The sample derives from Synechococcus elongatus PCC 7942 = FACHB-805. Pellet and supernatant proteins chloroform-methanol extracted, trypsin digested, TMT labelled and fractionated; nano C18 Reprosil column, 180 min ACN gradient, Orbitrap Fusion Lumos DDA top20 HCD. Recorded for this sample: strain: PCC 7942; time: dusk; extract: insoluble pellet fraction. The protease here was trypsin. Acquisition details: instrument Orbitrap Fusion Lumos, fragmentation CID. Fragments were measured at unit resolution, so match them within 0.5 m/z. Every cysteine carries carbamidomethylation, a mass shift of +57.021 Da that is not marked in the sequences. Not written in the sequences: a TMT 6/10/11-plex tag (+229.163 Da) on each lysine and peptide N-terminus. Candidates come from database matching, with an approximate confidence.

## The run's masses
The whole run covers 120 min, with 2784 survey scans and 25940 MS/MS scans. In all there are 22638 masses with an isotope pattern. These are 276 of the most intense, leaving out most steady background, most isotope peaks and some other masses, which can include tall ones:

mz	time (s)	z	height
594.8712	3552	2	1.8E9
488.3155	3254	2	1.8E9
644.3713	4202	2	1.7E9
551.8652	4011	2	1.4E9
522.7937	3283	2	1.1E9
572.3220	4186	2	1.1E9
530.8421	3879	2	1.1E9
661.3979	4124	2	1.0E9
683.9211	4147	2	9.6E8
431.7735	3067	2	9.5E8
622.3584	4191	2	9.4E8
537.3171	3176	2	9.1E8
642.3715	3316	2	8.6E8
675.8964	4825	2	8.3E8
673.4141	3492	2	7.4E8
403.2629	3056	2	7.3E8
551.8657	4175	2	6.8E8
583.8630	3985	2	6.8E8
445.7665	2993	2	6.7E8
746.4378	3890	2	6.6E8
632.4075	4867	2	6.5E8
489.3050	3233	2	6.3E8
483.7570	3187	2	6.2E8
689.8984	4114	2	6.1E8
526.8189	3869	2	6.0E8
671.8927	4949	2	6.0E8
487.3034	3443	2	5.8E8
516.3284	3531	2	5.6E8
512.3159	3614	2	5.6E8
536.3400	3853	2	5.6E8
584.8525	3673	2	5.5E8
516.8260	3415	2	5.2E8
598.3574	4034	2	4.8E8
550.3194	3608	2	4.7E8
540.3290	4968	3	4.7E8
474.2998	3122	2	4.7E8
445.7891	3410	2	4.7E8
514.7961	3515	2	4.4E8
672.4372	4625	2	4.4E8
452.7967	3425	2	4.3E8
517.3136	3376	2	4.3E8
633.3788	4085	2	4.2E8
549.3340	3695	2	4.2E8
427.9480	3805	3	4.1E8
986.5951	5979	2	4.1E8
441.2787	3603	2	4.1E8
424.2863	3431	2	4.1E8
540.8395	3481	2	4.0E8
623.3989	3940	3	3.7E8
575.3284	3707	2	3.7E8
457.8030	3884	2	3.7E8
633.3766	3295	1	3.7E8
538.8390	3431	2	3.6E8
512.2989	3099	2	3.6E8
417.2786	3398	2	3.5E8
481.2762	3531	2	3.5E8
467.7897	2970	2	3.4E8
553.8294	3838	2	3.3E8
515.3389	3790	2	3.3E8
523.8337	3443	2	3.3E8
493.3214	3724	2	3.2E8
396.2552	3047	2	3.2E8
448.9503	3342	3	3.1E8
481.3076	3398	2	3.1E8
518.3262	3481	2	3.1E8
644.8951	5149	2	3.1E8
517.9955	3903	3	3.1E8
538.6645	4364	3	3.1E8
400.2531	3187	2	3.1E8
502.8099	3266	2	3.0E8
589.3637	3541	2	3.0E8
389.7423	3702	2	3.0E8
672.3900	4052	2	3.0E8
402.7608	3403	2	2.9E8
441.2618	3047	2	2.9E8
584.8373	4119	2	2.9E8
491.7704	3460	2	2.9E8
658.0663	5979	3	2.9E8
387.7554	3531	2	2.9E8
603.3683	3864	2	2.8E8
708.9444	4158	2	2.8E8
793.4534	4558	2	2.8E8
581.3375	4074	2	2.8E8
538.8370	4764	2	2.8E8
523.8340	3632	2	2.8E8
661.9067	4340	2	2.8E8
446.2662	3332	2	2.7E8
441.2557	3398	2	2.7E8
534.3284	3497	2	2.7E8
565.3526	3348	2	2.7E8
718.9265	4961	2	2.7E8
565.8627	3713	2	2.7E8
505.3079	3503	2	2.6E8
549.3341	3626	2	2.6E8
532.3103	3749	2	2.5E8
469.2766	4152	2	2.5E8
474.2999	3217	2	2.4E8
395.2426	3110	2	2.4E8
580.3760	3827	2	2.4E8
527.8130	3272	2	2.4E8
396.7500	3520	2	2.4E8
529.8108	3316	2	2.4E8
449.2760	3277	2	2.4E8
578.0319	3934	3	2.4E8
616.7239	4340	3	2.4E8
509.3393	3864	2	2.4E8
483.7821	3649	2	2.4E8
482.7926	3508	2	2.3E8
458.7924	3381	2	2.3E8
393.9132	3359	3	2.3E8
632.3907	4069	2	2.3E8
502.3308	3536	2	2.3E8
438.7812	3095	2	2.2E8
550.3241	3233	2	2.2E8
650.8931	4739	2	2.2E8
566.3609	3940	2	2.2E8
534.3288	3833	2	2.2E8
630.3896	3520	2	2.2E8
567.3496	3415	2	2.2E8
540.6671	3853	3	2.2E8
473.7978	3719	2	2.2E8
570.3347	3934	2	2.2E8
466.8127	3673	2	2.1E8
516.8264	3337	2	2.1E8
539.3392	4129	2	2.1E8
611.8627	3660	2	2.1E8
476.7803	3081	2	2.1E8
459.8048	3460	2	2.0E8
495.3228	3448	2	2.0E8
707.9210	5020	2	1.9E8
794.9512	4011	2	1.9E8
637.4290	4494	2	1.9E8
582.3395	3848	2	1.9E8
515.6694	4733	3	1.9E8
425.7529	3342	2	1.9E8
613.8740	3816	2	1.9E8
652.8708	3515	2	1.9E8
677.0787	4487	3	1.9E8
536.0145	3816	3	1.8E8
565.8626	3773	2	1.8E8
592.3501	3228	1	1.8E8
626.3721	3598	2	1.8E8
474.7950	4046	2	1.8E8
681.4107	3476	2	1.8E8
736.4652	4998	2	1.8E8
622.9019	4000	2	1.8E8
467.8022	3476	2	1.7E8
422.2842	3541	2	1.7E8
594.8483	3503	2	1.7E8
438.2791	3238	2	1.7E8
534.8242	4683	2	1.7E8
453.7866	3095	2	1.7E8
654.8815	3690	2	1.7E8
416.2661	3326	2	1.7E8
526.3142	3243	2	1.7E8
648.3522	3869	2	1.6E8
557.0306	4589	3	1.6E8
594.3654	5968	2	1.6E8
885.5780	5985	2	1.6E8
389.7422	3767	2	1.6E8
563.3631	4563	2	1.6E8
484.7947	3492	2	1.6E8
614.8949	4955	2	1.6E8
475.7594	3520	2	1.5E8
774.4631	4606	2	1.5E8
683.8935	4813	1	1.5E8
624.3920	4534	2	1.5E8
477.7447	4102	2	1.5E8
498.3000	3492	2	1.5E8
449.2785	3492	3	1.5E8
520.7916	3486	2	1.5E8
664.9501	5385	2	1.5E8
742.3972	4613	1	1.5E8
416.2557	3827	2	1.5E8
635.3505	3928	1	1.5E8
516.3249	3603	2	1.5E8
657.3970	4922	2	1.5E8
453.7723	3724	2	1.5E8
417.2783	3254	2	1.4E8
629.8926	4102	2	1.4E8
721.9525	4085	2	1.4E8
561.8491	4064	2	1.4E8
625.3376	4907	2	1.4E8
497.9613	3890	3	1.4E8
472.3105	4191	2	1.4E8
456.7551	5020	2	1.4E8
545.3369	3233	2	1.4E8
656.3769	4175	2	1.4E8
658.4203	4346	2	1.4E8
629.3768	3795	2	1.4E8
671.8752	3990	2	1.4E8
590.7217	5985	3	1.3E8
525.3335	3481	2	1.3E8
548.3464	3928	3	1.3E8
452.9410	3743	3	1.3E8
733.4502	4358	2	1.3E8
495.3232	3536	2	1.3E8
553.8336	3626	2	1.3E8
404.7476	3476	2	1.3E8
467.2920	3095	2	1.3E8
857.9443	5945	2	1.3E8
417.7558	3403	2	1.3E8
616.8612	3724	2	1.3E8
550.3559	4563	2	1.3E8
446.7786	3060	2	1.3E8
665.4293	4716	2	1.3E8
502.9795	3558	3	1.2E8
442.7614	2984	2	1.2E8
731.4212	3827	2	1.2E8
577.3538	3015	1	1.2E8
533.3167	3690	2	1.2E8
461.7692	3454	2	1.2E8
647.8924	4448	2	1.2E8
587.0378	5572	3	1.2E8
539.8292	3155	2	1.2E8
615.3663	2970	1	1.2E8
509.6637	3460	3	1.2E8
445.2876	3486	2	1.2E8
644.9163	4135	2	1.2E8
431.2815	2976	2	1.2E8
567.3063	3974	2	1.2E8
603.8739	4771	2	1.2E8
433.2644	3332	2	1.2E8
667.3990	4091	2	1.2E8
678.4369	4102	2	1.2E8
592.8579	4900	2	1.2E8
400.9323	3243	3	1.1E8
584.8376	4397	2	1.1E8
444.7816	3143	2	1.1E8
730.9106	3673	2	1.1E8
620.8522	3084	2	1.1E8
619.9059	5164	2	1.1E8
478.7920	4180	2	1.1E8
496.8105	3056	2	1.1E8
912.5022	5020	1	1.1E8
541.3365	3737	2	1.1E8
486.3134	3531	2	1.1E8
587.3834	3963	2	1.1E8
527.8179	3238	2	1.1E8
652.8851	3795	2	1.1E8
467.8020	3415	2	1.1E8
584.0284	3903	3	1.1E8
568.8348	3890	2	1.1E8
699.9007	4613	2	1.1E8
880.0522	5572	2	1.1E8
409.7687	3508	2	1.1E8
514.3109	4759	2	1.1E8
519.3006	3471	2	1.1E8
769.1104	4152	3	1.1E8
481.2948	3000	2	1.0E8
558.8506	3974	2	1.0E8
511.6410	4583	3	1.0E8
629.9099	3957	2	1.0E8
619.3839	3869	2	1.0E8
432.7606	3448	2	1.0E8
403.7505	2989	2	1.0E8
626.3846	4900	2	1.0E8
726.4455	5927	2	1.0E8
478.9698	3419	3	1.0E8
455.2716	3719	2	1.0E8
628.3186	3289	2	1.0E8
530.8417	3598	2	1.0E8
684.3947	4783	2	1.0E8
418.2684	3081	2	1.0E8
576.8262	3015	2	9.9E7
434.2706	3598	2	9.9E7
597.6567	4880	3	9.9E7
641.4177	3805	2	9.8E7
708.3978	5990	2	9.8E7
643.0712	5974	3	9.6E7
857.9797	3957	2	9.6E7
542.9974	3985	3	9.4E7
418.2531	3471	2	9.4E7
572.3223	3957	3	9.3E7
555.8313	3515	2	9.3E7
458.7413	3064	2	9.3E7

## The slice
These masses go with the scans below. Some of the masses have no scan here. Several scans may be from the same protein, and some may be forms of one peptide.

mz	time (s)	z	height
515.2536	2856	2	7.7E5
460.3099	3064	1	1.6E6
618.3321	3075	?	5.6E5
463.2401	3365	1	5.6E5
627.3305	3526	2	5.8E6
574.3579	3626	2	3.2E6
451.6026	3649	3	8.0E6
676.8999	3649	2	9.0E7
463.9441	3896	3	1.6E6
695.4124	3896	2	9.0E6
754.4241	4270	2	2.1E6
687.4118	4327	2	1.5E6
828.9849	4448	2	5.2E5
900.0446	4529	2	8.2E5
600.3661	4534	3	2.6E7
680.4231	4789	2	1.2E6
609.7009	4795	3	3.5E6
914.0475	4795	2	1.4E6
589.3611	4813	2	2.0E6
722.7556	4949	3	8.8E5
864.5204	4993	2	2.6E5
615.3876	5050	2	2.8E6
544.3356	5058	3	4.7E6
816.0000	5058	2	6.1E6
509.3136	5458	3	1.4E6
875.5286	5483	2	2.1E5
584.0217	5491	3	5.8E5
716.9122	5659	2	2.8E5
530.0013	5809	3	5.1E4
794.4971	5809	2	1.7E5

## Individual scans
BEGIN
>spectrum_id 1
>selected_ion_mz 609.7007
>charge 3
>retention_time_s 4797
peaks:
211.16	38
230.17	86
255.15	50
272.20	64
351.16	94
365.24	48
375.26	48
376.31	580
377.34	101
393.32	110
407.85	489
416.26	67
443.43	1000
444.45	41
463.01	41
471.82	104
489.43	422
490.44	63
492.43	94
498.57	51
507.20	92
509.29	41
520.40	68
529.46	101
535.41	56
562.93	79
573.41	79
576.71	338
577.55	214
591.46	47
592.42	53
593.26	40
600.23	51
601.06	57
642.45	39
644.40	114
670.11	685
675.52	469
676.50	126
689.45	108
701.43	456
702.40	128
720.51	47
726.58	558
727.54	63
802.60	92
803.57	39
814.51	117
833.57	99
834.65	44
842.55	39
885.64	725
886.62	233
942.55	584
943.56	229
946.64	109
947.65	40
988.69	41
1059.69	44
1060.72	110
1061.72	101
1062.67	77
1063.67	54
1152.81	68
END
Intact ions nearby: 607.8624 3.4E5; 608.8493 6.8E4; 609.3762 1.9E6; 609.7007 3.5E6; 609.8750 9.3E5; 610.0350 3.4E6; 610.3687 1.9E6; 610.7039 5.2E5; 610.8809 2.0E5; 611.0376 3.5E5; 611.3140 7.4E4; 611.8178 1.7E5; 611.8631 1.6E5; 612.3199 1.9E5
Fragment matches: y1 +K at 376.31, y2 +L at 489.43, y3 +W at 675.52, y5 +PI at 885.64, y5^2+ at 443.43, y6^2+ +Q at 507.20, y8^2+ +GL at 592.42, b4 at 573.41, b5 +A at 644.40, b6 +G at 701.43, b6^2+ at 351.16, b7 +L at 814.51, b7^2+ at 407.85, b8 +Q at 942.55, b8^2+ at 471.82, b9^2+ +P at 520.40, b10 +I at 1152.81, b10^2+ at 576.71, b11^2+ +W at 670.11, b12^2+ +L at 726.58, y1 isotope at 377.34, y2 isotope at 490.44, y3 isotope at 676.50, b6 isotope at 702.40, y5 isotope at 886.62, b8 isotope at 943.56
First choice: GSQAAGLQPIWLK
Assignment confidence: 99%
Alternative assignments: n/a
Source protein: HAD-superfamily IA hydrolase, REG-2-like (Synpcc7942_2509, Q31K80)

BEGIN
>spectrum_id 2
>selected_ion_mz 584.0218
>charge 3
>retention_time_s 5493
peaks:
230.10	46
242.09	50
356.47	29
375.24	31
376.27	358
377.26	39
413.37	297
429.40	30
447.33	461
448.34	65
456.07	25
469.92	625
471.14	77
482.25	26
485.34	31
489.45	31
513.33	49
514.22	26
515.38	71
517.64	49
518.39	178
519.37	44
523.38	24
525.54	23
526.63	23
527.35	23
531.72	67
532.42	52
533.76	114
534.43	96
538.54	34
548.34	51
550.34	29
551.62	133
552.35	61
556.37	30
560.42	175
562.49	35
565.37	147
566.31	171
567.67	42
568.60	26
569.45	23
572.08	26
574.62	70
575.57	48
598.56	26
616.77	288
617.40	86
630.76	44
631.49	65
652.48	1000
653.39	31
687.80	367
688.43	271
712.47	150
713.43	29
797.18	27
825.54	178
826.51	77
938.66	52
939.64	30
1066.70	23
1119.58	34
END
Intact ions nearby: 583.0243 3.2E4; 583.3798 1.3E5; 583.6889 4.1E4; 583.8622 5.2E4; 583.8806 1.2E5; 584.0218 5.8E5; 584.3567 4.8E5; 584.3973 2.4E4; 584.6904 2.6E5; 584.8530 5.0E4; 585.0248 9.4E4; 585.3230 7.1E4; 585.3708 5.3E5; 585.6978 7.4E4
Fragment matches: y1 +K at 376.27, y2 +A at 447.33, y3 +A at 518.39, y4 +L at 631.49, y5 +G at 688.43, b7^2+ at 482.25, b9 +VG at 1119.58, b9^2+ at 560.42, b10^2+ +L at 616.77, b12^2+ +AA at 687.80, b9-H2O^2+ or y9^2+ at 551.62, y1 isotope at 377.26, y3 isotope at 519.37
First choice: AFSLLSDVGLAAK
Assignment confidence: 99%
Alternative assignments: n/a
Source protein: ATPase (Synpcc7942_1893, Q31LZ6)

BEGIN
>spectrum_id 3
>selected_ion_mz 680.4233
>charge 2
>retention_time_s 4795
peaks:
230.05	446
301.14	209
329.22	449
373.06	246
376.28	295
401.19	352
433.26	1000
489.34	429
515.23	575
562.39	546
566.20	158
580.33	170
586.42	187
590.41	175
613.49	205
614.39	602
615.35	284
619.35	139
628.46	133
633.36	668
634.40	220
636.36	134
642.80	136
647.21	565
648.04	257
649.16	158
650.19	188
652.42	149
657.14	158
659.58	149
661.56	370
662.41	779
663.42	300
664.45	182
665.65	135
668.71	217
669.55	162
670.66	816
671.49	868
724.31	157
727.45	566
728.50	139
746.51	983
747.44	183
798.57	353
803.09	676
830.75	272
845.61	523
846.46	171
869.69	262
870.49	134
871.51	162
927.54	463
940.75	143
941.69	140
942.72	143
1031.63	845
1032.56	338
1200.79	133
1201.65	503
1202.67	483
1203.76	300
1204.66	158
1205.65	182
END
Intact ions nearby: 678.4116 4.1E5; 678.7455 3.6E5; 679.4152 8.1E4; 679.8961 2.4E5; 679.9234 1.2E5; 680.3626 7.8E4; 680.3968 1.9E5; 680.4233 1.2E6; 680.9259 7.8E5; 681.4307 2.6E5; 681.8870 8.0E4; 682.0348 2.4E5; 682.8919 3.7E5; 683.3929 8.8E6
Fragment matches: y1 +K at 376.28, y2 +G at 433.26, y3 +E at 562.39, y4 +A at 633.36, y5 +L at 746.51, y6 +V at 845.61, y7 +W at 1031.63, b1 +V at 329.22, b2 +W at 515.23, b3 +V at 614.39, b4 +L at 727.45, b5 +A at 798.57, b6 +E at 927.54, a3 at 586.42, precursor-H2O^2+ at 671.49, y4 isotope at 634.40, y5 isotope at 747.44, y6 isotope at 846.46, y7 isotope at 1032.56
First choice: VWVLAEGK
Assignment confidence: 99%
Alternative assignments: n/a
Source protein: ATPase (Synpcc7942_1893, Q31LZ6)

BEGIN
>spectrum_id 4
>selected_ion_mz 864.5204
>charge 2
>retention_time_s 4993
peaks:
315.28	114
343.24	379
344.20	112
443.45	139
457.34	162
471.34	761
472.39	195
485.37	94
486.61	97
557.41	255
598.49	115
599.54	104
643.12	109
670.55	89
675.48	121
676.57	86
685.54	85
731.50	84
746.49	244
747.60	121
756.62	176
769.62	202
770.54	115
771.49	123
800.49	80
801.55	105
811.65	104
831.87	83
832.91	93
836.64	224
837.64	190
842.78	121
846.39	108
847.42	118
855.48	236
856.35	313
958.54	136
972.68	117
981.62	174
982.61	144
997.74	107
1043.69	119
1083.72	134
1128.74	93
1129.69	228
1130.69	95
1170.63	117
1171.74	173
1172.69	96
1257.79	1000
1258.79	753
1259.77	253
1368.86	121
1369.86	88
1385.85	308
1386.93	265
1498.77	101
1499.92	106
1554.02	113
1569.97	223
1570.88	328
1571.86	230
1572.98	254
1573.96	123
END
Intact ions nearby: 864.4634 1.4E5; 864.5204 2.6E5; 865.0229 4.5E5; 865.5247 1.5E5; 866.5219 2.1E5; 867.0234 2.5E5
Fragment matches: y5 at 557.41, y6 +Q at 685.54, y7 +A at 756.62, y9 +QL at 997.74, y11 +PY at 1257.79, y12 +Q at 1385.85, b2 +LQ at 471.34, b4 +PY at 731.50, b6 +QL at 972.68, b7 +A at 1043.69, b8 +Q at 1171.74, b12 at 1554.02, y12-NH3 at 1368.86, a1 at 315.28, a2 at 443.45, b1 or y6^2+ at 343.24, precursor-H2O^2+ at 855.48, b2 isotope at 472.39, b8 isotope at 1172.69, y11 isotope at 1258.79, y12-NH3 isotope at 1369.86, y12 isotope at 1386.93
First choice: LQPYQLAQLGLVR
Assignment confidence: 99%
Alternative assignments: n/a
Source protein: ATPase (Synpcc7942_1893, Q31LZ6)

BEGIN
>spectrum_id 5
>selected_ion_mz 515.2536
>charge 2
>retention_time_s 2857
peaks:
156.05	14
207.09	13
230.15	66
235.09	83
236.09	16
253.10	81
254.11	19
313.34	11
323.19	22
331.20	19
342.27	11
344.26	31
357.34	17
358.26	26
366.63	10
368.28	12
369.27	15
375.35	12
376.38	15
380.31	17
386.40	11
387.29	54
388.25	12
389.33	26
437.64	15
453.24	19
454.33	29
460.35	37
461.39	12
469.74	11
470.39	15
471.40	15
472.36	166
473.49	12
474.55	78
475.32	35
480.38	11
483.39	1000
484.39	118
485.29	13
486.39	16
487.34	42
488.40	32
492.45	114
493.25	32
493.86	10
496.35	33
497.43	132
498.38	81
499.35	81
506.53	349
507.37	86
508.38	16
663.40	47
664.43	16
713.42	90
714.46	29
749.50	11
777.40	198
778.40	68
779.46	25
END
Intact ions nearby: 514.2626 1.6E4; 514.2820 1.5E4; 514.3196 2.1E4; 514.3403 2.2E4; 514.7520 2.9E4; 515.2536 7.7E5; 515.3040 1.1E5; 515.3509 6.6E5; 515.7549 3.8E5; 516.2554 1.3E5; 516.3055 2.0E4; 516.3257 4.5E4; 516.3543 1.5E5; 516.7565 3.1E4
Fragment matches: y2 +PH at 253.10, b2 +GA at 358.26, b5 +GTM[Oxidation] at 663.40, b6 +N at 777.40, y2-H2O at 235.09, a3 at 387.29, precursor-H2O^2+ at 506.53, b5 isotope at 664.43, b6 isotope at 778.40
First choice: GAGTM[Oxidation]NPH
Assignment confidence: 98%
Alternative assignments: n/a
Source protein: Glycine--tRNA ligase alpha subunit (glyQ, Q31KD2)

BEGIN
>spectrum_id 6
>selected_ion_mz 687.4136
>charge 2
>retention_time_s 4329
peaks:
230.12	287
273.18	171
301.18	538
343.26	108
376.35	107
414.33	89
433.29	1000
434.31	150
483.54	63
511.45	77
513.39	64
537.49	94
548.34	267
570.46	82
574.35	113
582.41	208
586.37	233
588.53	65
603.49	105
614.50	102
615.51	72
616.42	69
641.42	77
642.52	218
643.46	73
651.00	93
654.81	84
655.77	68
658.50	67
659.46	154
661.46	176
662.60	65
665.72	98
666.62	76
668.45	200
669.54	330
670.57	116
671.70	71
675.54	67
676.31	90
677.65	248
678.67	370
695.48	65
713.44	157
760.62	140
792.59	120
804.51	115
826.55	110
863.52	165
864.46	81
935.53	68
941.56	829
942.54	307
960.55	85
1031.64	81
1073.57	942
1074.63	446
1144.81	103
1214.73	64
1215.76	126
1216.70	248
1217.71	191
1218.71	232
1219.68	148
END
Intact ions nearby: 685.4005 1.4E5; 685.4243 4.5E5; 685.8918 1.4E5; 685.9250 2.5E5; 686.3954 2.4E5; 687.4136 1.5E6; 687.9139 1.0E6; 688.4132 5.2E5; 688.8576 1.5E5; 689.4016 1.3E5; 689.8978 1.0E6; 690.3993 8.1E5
Fragment matches: y1 +K at 376.35, y2 +G at 433.29, y3 +D at 548.34, y4 +I at 661.46, y5 +M at 792.59, y6 +A at 863.52, y8 +PI at 1073.57, y8^2+ at 537.49, b1 +A at 301.18, b3 +PI at 511.45, b4 +A at 582.41, b5 +M at 713.44, b6 +I at 826.55, b7 +D at 941.56, b5-H2O at 695.48, a1 at 273.18, precursor-H2O^2+ at 678.67, y2 isotope at 434.31, y4 isotope at 662.60, y6 isotope at 864.46, b7 isotope at 942.54, y8 isotope at 1074.63
First choice: APIAMIDGK
Assignment confidence: 99%
Alternative assignments: n/a
Source protein: Protochlorophyllide reductase (SEA0022, Q935X4)

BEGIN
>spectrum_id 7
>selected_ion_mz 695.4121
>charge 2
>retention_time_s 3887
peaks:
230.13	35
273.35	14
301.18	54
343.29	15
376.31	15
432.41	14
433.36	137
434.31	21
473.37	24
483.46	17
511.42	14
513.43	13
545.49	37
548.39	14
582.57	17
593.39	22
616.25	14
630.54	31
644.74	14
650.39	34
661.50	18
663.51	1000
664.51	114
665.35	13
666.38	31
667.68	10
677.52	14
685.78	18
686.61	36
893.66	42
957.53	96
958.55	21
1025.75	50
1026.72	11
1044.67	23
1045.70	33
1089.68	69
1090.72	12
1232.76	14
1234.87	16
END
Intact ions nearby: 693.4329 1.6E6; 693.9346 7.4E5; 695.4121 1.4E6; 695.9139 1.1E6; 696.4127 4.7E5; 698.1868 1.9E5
Compared with scan 6, this peptide measures about 16.00 Da heavier. The peaks in common include scan 6's b1, b3, y1, y2 and y3. Shifted by that mass, divided by the ion's charge: that scan's b7 to 957.53, y8 to 1089.68, y8^2+ to 545.49.
Fragment matches: y1 +K at 376.31, y2 +G at 433.36, y3 +D at 548.39, y8 at 1089.68, y8^2+ at 545.49, b1 +A at 301.18, b3 +PI at 511.42, b7 at 957.53, precursor-H2O^2+ at 686.61, y2 isotope at 434.31, b7 isotope at 958.55, y8 isotope at 1090.72
First choice: APIAM[Oxidation]IDGK
Assignment confidence: 99%
Alternative assignments: n/a
Source protein: Protochlorophyllide reductase (SEA0022, Q935X4)

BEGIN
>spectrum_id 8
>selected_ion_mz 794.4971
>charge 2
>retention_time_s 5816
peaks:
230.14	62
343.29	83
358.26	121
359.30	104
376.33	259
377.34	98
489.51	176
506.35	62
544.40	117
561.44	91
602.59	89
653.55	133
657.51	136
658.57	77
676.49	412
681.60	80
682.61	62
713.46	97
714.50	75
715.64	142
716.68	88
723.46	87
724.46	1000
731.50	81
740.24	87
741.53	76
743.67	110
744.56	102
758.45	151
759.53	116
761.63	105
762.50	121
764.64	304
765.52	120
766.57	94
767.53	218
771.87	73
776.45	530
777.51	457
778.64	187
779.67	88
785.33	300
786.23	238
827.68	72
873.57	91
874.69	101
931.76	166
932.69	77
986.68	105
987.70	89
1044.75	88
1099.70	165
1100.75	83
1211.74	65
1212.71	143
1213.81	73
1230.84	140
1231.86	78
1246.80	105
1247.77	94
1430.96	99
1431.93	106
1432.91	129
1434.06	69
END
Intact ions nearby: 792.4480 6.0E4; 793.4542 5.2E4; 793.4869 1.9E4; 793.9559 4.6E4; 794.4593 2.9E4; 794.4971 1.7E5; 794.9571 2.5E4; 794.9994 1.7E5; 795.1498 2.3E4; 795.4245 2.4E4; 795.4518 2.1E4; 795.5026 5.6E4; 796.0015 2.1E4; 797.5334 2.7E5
Fragment matches: y1 +K at 376.33, y2 +L at 489.51, y3 +L at 602.59, y4 +L at 715.64, y6 +SE at 931.76, y7 +L at 1044.75, y8 +W at 1230.84, b1 +Q at 358.26, b2 +W at 544.40, b3 +L at 657.51, b5 +SE at 873.57, b6 +L at 986.68, b7 +L at 1099.70, b8 +L at 1212.71, y5-NH3 at 827.68, b3 isotope at 658.57, y6 isotope at 932.69, b7 isotope at 1100.75, y8 isotope at 1231.86
First choice: QWLSELLLK
Assignment confidence: 99%
Alternative assignments: n/a
Source protein: Uncharacterized protein (Synpcc7942_1818, Q31M71)

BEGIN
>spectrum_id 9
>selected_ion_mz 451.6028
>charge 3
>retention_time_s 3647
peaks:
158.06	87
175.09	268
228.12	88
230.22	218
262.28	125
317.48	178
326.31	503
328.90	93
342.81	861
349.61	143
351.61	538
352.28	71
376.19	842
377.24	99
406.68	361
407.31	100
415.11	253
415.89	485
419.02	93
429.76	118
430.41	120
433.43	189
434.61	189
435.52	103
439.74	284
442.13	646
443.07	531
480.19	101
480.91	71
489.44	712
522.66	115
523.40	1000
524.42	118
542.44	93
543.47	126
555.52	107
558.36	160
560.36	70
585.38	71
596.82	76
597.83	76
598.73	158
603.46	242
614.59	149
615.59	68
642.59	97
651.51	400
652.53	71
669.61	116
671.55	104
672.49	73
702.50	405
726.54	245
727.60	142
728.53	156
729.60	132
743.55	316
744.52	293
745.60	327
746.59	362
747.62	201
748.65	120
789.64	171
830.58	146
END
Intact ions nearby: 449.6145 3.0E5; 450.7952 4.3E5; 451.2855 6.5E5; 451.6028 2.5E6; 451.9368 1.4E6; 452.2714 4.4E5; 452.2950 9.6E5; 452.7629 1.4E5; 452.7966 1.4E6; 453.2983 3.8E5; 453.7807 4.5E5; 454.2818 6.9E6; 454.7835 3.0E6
Fragment matches: y2 +FK at 523.40, y2^2+ at 262.28, y3 +Q at 651.51, y3^2+ at 326.31, b4 at 603.46, b5 +V at 702.50, b5^2+ at 351.61, b6 +Q at 830.58, b6^2+ at 415.89, b7^2+ +F at 489.44, b4-H2O at 585.38, b5-H2O^2+ at 342.81, y4^2+ or y1 at 376.19, y2 isotope at 524.42, y3 isotope at 652.53
First choice: QSGTVQFK
Assignment confidence: 95%
Alternative assignments: n/a
Source protein: Phycocyanin linker protein 9K (Synpcc7942_1051, Q31PD8)

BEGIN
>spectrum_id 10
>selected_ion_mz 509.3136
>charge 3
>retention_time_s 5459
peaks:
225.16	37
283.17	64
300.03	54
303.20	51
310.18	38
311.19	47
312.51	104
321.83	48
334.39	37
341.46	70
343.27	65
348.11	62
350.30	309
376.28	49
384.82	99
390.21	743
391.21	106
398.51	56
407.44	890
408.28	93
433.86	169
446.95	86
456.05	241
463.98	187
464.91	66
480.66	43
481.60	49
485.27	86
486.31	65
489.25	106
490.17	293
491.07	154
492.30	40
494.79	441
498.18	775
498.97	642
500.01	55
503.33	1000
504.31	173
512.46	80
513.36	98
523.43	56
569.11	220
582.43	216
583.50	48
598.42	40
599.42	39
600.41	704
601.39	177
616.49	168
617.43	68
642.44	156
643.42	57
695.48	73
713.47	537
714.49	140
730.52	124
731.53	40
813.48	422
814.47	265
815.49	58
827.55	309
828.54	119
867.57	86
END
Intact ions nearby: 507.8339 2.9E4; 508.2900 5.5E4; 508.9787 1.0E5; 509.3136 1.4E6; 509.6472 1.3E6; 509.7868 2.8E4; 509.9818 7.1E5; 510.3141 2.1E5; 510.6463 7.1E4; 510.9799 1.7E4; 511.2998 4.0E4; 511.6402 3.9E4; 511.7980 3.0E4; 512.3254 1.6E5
Fragment matches: y2 +QR at 303.20, y3 +S at 390.21, y4 +L at 503.33, y5 +L at 616.49, y6^2+ +T[Dehydrated] at 350.30, y7 +N at 813.48, y7^2+ at 407.44, y8^2+ +L at 463.98, b1 +L at 343.27, b3 +LG at 513.36, b4 +S at 600.41, b5 +L at 713.47, b6 +N at 827.55, b7^2+ +T[Dehydrated] at 456.05, b8^2+ +L at 512.46, b9^2+ +L at 569.11, y4-H2O at 485.27, y5-H2O at 598.42, b4-H2O at 582.43, b5-H2O at 695.48, b7-H2O^2+ at 446.95, y3 isotope at 391.21, y4 isotope at 504.31, b4-H2O isotope at 583.50, b4 isotope at 601.39, y5 isotope at 617.43, b5 isotope at 714.49, y7 isotope at 814.47, b6 isotope at 828.54
First choice: LLGSLNT[Dehydrated]LLSQR
Assignment confidence: 85%
Alternative assignments: n/a
Source protein: Glutathione S-transferase (Synpcc7942_1256, Q31NT3)

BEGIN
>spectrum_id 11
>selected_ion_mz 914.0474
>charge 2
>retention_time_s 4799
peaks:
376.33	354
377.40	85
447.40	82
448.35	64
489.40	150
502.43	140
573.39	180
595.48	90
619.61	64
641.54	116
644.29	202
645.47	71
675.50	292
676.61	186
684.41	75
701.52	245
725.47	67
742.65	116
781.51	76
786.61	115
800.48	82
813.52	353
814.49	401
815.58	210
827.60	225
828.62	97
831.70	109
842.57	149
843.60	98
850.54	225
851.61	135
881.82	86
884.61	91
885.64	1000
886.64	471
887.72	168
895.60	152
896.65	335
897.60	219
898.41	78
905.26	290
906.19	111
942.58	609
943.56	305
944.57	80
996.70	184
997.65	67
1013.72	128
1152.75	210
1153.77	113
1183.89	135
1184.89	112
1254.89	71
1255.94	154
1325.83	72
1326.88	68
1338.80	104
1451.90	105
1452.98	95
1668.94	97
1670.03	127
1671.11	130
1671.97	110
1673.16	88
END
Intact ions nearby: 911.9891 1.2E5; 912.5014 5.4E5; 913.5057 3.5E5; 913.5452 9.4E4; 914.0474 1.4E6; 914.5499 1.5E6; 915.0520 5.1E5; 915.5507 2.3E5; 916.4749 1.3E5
Same neutral mass as scan 1, at another charge and at about the same time. Shared peaks include that scan's b6, b7, b8, b10, y1, y2, y3 and y5.
Fragment matches: y1 +K at 376.33, y2 +L at 489.40, y3 +W at 675.50, y5 +PI at 885.64, y6 +Q at 1013.72, y8 +GL at 1183.89, y9 +A at 1254.89, y10 +A at 1325.83, b3 +GSQ at 502.43, b4 +A at 573.39, b5 +A at 644.29, b6 +G at 701.52, b7 +L at 814.49, b8 +Q at 942.58, b10 +PI at 1152.75, b11 +W at 1338.80, b12 +L at 1451.90, y6-NH3 at 996.70, b6-NH3 at 684.41, precursor-H2O^2+ at 905.26, y1 isotope at 377.40, b5 isotope at 645.47, b7 isotope at 815.58, y5 isotope at 886.64, b8 isotope at 943.56, y6-NH3 isotope at 997.65, b10 isotope at 1153.77, y8 isotope at 1184.89, y10 isotope at 1326.88, b12 isotope at 1452.98
First choice: GSQAAGLQPIWLK
Assignment confidence: 99%
Alternative assignments: n/a
Source protein: HAD-superfamily IA hydrolase, REG-2-like (Synpcc7942_2509, Q31K80)

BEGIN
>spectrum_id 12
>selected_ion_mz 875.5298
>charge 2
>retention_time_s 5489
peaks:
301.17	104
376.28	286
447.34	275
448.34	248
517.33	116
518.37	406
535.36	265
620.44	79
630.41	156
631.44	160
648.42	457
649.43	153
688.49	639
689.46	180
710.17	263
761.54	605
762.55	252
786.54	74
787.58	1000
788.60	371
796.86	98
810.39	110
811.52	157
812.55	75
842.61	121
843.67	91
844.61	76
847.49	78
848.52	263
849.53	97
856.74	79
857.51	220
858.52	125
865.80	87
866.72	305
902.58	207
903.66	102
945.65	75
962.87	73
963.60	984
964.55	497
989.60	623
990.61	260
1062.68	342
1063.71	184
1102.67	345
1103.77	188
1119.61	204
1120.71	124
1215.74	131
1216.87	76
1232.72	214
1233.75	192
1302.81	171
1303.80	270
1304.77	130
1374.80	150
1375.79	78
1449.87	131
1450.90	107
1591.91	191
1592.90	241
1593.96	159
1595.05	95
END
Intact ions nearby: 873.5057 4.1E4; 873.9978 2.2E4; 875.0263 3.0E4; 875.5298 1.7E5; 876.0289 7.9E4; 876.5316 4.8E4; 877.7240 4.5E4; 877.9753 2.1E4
Same neutral mass as scan 2, in a different charge state and at about the same time. Shared peaks include that scan's b9, y1, y2, y3, y4 and y5.
Fragment matches: y1 +K at 376.28, y2 +A at 447.34, y3 +A at 518.37, y4 +L at 631.44, y5 +G at 688.49, y6 +V at 787.58, y7 +D at 902.58, y8 +S at 989.60, y9 +L at 1102.67, y10 +L at 1215.74, y11 +S at 1302.81, y12 +F at 1449.87, b1 +A at 301.17, b2 +F at 448.34, b3 +S at 535.36, b4 +L at 648.42, b5 +L at 761.54, b6 +S at 848.52, b7 +D at 963.60, b8 +V at 1062.68, b9 +G at 1119.61, b10 +L at 1232.72, b11 +A at 1303.80, b12 +A at 1374.80, b3-H2O at 517.33, b4-H2O at 630.41, b7-H2O at 945.65, a4 at 620.44, precursor-H2O^2+ at 866.72, b4 isotope at 649.43, y5 isotope at 689.46, b5 isotope at 762.55, y6 isotope at 788.60, b6 isotope at 849.53, y7 isotope at 903.66, b7 isotope at 964.55, y8 isotope at 990.61, b8 isotope at 1063.71, y9 isotope at 1103.77, b9 isotope at 1120.71, y10 isotope at 1216.87, b10 isotope at 1233.75, b11 isotope at 1304.77, b12 isotope at 1375.79, y12 isotope at 1450.90
First choice: AFSLLSDVGLAAK
Assignment confidence: 99%
Alternative assignments: n/a
Source protein: ATPase (Synpcc7942_1893, Q31LZ6)

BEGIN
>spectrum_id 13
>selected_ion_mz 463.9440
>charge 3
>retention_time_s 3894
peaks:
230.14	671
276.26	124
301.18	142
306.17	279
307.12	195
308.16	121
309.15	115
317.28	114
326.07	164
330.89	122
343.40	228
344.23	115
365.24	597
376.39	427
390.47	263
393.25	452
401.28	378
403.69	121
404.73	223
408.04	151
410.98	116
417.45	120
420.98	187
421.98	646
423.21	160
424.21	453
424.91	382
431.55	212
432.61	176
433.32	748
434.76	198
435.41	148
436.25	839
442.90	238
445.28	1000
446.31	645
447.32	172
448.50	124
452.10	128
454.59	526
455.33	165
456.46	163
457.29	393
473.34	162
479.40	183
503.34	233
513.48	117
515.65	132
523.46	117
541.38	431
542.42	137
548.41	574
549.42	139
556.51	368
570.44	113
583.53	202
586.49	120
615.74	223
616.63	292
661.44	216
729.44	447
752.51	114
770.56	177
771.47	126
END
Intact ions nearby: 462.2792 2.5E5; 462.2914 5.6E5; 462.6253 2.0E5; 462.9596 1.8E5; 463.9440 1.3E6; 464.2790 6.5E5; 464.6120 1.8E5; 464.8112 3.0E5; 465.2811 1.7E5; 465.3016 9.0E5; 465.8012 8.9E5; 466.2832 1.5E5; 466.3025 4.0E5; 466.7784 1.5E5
The same neutral mass as scan 7, in a different charge state and at about the same time. Shared peaks include scan 7's b1, y1, y2 and y3.
Fragment matches: y1 +K at 376.39, y2 +G at 433.32, y3 +D at 548.41, y4 +I at 661.44, y5^2+ +M[Oxidation] at 404.73, b1 +A at 301.18, b5 at 729.44, b5^2+ at 365.24, b6^2+ +I at 421.98, b7^2+ +D at 479.40, y3 isotope at 549.42
First choice: APIAM[Oxidation]IDGK
Assignment confidence: 90%
Alternative assignments: n/a
Source protein: Protochlorophyllide reductase (SEA0022, Q935X4)

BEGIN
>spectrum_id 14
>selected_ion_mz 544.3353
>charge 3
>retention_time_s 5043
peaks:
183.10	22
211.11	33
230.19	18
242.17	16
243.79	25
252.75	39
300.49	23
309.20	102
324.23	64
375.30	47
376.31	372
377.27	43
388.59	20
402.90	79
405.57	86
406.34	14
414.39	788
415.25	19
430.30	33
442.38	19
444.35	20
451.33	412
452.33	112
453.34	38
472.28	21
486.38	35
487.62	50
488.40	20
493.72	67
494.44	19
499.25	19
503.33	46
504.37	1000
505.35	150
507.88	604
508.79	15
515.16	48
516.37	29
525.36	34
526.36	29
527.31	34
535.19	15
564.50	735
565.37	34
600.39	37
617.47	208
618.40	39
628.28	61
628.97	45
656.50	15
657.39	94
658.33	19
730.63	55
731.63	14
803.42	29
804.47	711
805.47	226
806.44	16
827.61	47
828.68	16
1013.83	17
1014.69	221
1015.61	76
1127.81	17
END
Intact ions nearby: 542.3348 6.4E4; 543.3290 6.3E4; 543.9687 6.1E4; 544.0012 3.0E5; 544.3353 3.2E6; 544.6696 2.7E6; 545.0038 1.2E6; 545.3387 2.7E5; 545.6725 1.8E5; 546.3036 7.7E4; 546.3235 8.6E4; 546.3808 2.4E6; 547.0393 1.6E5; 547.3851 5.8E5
Fragment matches: y1 +K at 376.31, y2 +Q at 504.37, y2^2+ at 252.75, y3 +L at 617.47, y3^2+ at 309.20, y4 +L at 730.63, y5 +P at 827.61, y5^2+ at 414.39, b4 at 657.39, b5 +F at 804.47, b5^2+ at 402.90, b6^2+ +P at 451.33, b7^2+ +L at 507.88, b8^2+ +L at 564.50, y2-H2O at 486.38, b7 or y7-NH3 at 1014.69, y1 isotope at 377.27, y2 isotope at 505.35, y3 isotope at 618.40, b4 isotope at 658.33, y4 isotope at 731.63, b5 isotope at 805.47, y5 isotope at 828.68
First choice: EQLGFPLLQK
Assignment confidence: 99%
Alternative assignments: n/a
Source protein: Glycine--tRNA ligase alpha subunit (glyQ, Q31KD2)

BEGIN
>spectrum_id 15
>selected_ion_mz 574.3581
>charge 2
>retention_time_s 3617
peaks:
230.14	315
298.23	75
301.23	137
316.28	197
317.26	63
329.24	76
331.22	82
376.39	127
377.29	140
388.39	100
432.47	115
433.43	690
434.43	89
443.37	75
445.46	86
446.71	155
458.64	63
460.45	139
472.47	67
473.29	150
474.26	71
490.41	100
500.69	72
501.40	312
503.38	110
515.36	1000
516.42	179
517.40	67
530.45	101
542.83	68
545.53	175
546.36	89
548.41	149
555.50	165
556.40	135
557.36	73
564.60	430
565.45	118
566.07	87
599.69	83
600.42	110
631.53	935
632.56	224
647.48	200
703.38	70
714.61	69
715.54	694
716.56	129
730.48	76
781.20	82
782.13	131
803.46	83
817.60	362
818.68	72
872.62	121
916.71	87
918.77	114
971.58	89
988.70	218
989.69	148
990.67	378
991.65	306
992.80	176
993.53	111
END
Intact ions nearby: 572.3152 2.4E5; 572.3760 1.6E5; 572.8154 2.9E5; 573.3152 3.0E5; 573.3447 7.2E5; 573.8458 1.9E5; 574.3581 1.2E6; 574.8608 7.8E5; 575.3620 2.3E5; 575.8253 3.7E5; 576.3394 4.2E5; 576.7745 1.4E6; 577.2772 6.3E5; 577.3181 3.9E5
Fragment matches: y1 +K at 376.39, y2 +G at 433.43, y3 +D at 548.41, y4 +V at 647.48, y6 +GL at 817.60, b1 +T at 331.22, b2 +G at 388.39, b3 +L at 501.40, b4 +V at 600.42, b5 +D at 715.54, y2 isotope at 434.43, b5 isotope at 716.56, y6 isotope at 818.68
First choice: TGLVDGK
Assignment confidence: 99%
Alternative assignments: n/a
Source protein: Ribonuclease J (rnj, Q31M43)

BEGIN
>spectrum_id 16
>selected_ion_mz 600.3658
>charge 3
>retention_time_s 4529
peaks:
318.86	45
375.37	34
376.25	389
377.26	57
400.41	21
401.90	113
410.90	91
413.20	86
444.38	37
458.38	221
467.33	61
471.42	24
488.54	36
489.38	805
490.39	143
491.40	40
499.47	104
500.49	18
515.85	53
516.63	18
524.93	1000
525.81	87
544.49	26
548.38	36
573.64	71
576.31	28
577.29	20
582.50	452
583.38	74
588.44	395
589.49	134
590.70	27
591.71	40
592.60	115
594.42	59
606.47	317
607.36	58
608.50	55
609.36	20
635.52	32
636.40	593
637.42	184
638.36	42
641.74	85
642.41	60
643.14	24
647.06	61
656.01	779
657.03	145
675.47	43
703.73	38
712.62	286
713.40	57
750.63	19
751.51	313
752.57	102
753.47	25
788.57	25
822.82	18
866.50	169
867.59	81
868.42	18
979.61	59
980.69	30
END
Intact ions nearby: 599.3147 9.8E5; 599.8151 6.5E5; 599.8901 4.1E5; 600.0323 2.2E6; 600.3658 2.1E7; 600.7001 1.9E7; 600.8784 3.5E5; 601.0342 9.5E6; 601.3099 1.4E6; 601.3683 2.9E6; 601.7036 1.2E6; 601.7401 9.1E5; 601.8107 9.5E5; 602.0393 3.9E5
Fragment matches: y1 +K at 376.25, y2 +L at 489.38, y3 +V at 588.44, y4 +Y at 751.51, y5 +D at 866.50, y6 +L at 979.61, y8^2+ +PS at 582.50, b2 +GL at 400.41, b4 +VH at 636.40, b6^2+ +PS at 410.90, b8^2+ +LD at 524.93, b9^2+ +Y at 606.47, b10^2+ +V at 656.01, b11^2+ +L at 712.62, b6-H2O^2+ at 401.90, b7-H2O^2+ at 458.38, y1 isotope at 377.26, y3 isotope at 589.49, b4 isotope at 637.42, y4 isotope at 752.57, y5 isotope at 867.59, y6 isotope at 980.69
First choice: GLVHPSLDYVLK
Assignment confidence: 99%
Alternative assignments: n/a
Source protein: Glycine--tRNA ligase alpha subunit (glyQ, Q31KD2)

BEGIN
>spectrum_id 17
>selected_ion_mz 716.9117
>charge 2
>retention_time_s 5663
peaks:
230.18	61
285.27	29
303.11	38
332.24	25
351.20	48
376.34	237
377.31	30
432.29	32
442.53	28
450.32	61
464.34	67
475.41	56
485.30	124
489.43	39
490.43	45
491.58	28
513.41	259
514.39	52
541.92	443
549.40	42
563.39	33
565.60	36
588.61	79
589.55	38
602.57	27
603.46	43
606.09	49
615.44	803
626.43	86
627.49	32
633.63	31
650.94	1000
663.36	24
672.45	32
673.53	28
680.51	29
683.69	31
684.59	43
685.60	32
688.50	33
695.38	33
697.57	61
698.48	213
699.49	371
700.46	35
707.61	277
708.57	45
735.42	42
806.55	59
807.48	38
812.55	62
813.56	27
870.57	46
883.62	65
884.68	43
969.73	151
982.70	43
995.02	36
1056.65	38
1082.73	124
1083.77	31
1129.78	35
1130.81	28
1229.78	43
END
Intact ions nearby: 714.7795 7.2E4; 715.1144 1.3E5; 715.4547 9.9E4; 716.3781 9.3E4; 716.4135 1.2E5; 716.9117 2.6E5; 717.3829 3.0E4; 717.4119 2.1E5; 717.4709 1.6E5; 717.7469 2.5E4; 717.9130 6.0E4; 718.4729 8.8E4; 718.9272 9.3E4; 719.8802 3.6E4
Fragment matches: y3 +FAN at 351.20, y4 +L at 464.34, y5 +V at 563.39, b3 +AIA at 485.30, b5 +AQ at 684.59, b6 +W at 870.57, b7 +V at 969.73, b8 +L at 1082.73, b9 +F at 1229.78, b8 isotope at 1083.77
First choice: AIAAQWVLFAN
Assignment confidence: 90%
Alternative assignments: n/a
Source protein: Glutathione S-transferase (Synpcc7942_1256, Q31NT3)

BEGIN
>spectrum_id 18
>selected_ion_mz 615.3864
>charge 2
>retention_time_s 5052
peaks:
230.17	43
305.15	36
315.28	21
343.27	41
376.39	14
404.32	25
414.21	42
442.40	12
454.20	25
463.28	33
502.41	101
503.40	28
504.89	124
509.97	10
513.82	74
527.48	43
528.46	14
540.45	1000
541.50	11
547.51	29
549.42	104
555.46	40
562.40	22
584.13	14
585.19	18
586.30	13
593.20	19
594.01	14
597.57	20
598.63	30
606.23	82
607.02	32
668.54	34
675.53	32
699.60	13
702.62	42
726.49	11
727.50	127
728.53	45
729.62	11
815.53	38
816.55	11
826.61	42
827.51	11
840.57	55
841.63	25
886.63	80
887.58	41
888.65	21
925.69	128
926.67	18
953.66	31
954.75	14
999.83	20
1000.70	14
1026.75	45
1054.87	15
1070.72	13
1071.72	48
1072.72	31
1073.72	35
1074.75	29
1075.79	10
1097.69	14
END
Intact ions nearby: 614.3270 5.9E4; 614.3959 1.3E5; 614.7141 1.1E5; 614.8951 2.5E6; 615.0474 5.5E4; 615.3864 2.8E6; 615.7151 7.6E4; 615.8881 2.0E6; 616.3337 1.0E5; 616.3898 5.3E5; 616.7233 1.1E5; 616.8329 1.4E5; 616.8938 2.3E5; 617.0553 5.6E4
Fragment matches: y3 +TAN at 305.15, y4 +V at 404.32, y6 +GT at 562.40, y7 +L at 675.53, b1 +L at 343.27, b3 +VI at 555.46, b4 +L at 668.54, b6 +GT at 826.61, b7 +V at 925.69, b8 +T at 1026.75, a1 at 315.28, a3 at 527.48, precursor-H2O^2+ at 606.23, b6 isotope at 827.51, b7 isotope at 926.67
First choice: LVILGTVTAN
Assignment confidence: 99%
Alternative assignments: n/a
Source protein: Protochlorophyllide reductase (SEA0022, Q935X4)

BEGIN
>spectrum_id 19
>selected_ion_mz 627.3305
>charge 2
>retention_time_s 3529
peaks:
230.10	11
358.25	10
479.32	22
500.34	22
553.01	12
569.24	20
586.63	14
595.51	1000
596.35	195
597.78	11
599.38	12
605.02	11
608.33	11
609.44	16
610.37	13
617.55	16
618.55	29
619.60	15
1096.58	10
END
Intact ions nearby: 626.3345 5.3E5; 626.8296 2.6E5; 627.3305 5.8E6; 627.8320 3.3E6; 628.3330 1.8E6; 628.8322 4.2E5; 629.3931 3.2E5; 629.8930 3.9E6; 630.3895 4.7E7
Fragment matches: precursor-H2O^2+ at 618.55
First choice: LCNM[Oxidation]ITTR
Assignment confidence: 60%
Alternative assignments: n/a
Source protein: Protochlorophyllide reductase (SEA0022, Q935X4), if the peptide is right

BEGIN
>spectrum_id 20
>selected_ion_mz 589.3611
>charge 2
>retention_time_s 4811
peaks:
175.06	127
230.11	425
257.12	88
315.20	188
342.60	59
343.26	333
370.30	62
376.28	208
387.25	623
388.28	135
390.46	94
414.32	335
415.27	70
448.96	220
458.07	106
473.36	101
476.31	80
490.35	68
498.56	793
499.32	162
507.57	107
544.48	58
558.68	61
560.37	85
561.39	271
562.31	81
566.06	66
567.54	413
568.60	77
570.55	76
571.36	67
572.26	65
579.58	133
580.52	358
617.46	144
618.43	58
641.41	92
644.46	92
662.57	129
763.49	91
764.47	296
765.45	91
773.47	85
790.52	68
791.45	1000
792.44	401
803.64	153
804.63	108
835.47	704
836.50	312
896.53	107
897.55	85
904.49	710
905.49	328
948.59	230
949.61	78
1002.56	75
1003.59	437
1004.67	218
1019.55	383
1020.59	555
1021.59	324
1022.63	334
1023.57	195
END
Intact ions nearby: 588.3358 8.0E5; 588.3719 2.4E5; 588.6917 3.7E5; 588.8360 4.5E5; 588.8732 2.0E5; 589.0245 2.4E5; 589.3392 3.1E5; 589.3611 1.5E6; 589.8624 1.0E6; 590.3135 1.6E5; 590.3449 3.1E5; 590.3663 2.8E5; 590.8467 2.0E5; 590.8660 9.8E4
Fragment matches: y1 +R at 175.06, y3 +LV at 387.25, y5 +TE at 617.46, y6 +F at 764.47, y7 +A at 835.47, b1 +L at 343.26, b2 +A at 414.32, b3 +F at 561.39, b5 +TE at 791.45, b6 +L at 904.49, b7 +V at 1003.59, y2-NH3 at 257.12, y3-NH3 at 370.30, b4-H2O at 644.46, b5-H2O at 773.47, a1 at 315.20, a5 at 763.49, precursor-H2O^2+ at 580.52, y3 isotope at 388.28, b2 isotope at 415.27, b3 isotope at 562.31, y5 isotope at 618.43, y6 isotope at 765.45, b5 isotope at 792.44, y7 isotope at 836.50, b6 isotope at 905.49, b7 isotope at 1004.67
First choice: LAFTELVR
Assignment confidence: 99%
Alternative assignments: n/a
Source protein: Sigma-24 (FecI-like) (Synpcc7942_1923, Q31LW6)

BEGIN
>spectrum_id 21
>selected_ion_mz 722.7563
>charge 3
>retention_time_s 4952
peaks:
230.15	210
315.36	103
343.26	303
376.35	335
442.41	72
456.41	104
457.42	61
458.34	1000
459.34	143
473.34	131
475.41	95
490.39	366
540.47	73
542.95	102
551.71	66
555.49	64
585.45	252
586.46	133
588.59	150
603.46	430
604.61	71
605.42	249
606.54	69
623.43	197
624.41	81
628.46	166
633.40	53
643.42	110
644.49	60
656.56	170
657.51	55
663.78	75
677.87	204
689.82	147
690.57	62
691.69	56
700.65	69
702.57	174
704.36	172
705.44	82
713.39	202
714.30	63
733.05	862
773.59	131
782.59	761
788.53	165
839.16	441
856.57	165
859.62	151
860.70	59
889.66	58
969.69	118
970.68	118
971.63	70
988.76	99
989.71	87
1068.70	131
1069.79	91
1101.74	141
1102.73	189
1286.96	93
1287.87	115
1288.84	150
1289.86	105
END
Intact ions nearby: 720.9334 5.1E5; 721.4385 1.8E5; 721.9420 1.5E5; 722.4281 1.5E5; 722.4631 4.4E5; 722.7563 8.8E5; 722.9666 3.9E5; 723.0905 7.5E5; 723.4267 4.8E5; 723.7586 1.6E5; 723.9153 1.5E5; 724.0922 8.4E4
Fragment matches: y1 +K at 376.35, y2 +N at 490.39, y3 +I at 603.46, y4 +V at 702.57, y5 +A at 773.59, b1 +L at 343.26, b4 +NSV at 643.42, b9 at 1102.73, b12^2+ +YQA at 733.05, b13^2+ +V at 782.59, b14^2+ +I at 839.16, y2-NH3 at 473.34, y3-H2O at 585.45, b9-H2O^2+ at 542.95, a1 at 315.36, y3 isotope at 604.61, b4 isotope at 644.49
First choice: LNSVTTGSIYQAVINK
Assignment confidence: 99%
Alternative assignments: n/a
Source protein: CTP synthase (pyrG, Q54775)

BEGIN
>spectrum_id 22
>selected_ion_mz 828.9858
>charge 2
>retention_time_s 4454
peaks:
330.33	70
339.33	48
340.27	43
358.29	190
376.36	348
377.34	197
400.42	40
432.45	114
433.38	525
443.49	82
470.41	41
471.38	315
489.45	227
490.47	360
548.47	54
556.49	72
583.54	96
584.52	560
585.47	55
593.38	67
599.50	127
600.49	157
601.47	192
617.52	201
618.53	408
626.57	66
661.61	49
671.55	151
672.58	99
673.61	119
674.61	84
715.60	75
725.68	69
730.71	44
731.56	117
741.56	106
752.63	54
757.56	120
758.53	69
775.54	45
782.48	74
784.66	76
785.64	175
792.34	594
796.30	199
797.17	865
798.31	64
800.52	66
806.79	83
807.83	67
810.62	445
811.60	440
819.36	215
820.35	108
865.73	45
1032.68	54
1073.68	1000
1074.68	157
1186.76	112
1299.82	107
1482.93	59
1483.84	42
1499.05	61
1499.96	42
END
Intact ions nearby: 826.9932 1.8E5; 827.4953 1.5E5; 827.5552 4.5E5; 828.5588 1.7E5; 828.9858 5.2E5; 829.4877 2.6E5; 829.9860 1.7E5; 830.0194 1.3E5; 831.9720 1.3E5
Fragment matches: y7 at 792.34, y10 +PAI at 1073.68, y11 +I at 1186.76, y12 +L at 1299.82, b1 +Q at 358.29, b2 +L at 471.38, b3 +I at 584.52, b5 +PA at 752.63, b6 +I at 865.73, b12 at 1482.93, y7-NH3 at 775.54, a1 at 330.33, a2 at 443.49, a3 at 556.49, b3 isotope at 585.47, y10 isotope at 1074.68, b12 isotope at 1483.84
First choice: QLIPAIATGPQYR
Assignment confidence: 98%
Alternative assignments: n/a
Source protein: Phosphate ABC transporter permease (Synpcc7942_2135, Q31LA4)

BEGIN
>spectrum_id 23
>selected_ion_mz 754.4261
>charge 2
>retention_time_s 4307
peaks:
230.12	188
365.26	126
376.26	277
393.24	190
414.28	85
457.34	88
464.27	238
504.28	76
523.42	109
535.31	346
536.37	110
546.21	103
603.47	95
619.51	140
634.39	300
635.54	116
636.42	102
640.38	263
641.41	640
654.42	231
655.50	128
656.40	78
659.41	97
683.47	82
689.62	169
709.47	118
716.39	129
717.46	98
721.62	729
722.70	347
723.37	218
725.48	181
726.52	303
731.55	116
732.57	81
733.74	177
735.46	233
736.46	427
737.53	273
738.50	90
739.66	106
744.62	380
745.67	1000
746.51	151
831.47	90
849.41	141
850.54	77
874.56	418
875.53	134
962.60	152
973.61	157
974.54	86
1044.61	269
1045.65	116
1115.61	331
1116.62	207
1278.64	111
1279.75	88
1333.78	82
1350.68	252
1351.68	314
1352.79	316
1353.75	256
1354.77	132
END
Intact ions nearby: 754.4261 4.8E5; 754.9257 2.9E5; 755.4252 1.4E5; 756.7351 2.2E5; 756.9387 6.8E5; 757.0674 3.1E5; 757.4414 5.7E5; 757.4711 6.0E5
Fragment matches: y5 at 546.21, y6 +L at 659.41, y8 +SQ at 874.56, y9 +V at 973.61, y10 +A at 1044.61, y11 +A at 1115.61, b1 +Y at 393.24, b2 +A at 464.27, b3 +A at 535.31, b4 +V at 634.39, b6 +SQ at 849.41, b7 +L at 962.60, b11 at 1333.78, b6-H2O at 831.47, a1 at 365.26, precursor-H2O^2+ at 745.67, b3 isotope at 536.37, b4 isotope at 635.54, b6 isotope at 850.54, y8 isotope at 875.53, y9 isotope at 974.54, y10 isotope at 1045.65, y11 isotope at 1116.62
First choice: YAAVSQLSNLGR
Assignment confidence: 99%
Alternative assignments: n/a
Source protein: PBS lyase HEAT-like repeat (nblB, Q9Z3G5)

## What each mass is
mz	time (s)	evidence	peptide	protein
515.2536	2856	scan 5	GAGTM[Oxidation]NPH	glyQ
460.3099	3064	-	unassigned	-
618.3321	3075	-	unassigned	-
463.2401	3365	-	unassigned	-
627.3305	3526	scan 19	LCNM[Oxidation]ITTR (uncertain)	Protochlorophyllide reductase (Q935X4), if the peptide is right
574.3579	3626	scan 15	TGLVDGK	rnj
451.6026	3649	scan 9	QSGTVQFK	Phycocyanin linker protein 9K (Q31PD8)
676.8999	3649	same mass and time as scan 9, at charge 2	QSGTVQFK	Phycocyanin linker protein 9K (Q31PD8)
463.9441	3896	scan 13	APIAM[Oxidation]IDGK	Protochlorophyllide reductase (Q935X4)
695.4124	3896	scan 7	APIAM[Oxidation]IDGK	Protochlorophyllide reductase (Q935X4)
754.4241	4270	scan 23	YAAVSQLSNLGR	nblB
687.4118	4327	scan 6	APIAMIDGK	Protochlorophyllide reductase (Q935X4)
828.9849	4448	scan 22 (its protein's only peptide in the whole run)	QLIPAIATGPQYR	Phosphate ABC transporter permease (Q31LA4) (rests on one peptide)
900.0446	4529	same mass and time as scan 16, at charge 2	GLVHPSLDYVLK	glyQ
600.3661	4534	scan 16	GLVHPSLDYVLK	glyQ
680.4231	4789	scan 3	VWVLAEGK	ATPase (Q31LZ6)
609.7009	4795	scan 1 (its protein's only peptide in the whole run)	GSQAAGLQPIWLK	HAD-superfamily IA hydrolase, REG-2-like (Q31K80) (rests on one peptide)
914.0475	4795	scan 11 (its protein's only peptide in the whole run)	GSQAAGLQPIWLK	HAD-superfamily IA hydrolase, REG-2-like (Q31K80) (rests on one peptide)
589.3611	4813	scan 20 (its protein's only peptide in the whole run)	LAFTELVR	Sigma-24 (FecI-like) (Q31LW6) (rests on one peptide)
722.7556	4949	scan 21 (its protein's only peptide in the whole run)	LNSVTTGSIYQAVINK	pyrG (rests on one peptide)
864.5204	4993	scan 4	LQPYQLAQLGLVR	ATPase (Q31LZ6)
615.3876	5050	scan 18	LVILGTVTAN	Protochlorophyllide reductase (Q935X4)
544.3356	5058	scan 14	EQLGFPLLQK	glyQ
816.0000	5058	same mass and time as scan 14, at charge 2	EQLGFPLLQK	glyQ
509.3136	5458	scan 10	LLGSLNT[Dehydrated]LLSQR	Glutathione S-transferase (Q31NT3)
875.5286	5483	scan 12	AFSLLSDVGLAAK	ATPase (Q31LZ6)
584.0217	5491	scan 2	AFSLLSDVGLAAK	ATPase (Q31LZ6)
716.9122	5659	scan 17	AIAAQWVLFAN	Glutathione S-transferase (Q31NT3)
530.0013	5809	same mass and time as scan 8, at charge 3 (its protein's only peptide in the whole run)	QWLSELLLK	Uncharacterized protein (Q31M71) (rests on one peptide)
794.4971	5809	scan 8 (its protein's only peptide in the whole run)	QWLSELLLK	Uncharacterized protein (Q31M71) (rests on one peptide)

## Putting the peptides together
- Scans 2, 3, 4 and 12: 3 peptides of ATPase (Synpcc7942_1893, Q31LZ6). These scans cover residues 74-86, 136-148 and 225-232 of its 258 residues.
- Scans 5, 14 and 16: 3 peptides of Glycine--tRNA ligase alpha subunit (glyQ, Q31KD2). These scans cover residues 30-37, 227-238 and 280-289 of its 292 residues.
- Scans 6, 7, 13 and 18: 2 peptides of Protochlorophyllide reductase (SEA0022, Q935X4). These scans cover residues 140-149 and 177-185 of its 321 residues. Scan 19 may belong here too.
- Scans 10 and 17: 2 peptides of Glutathione S-transferase (Synpcc7942_1256, Q31NT3). These scans cover residues 86-96 and 116-127 of its 184 residues.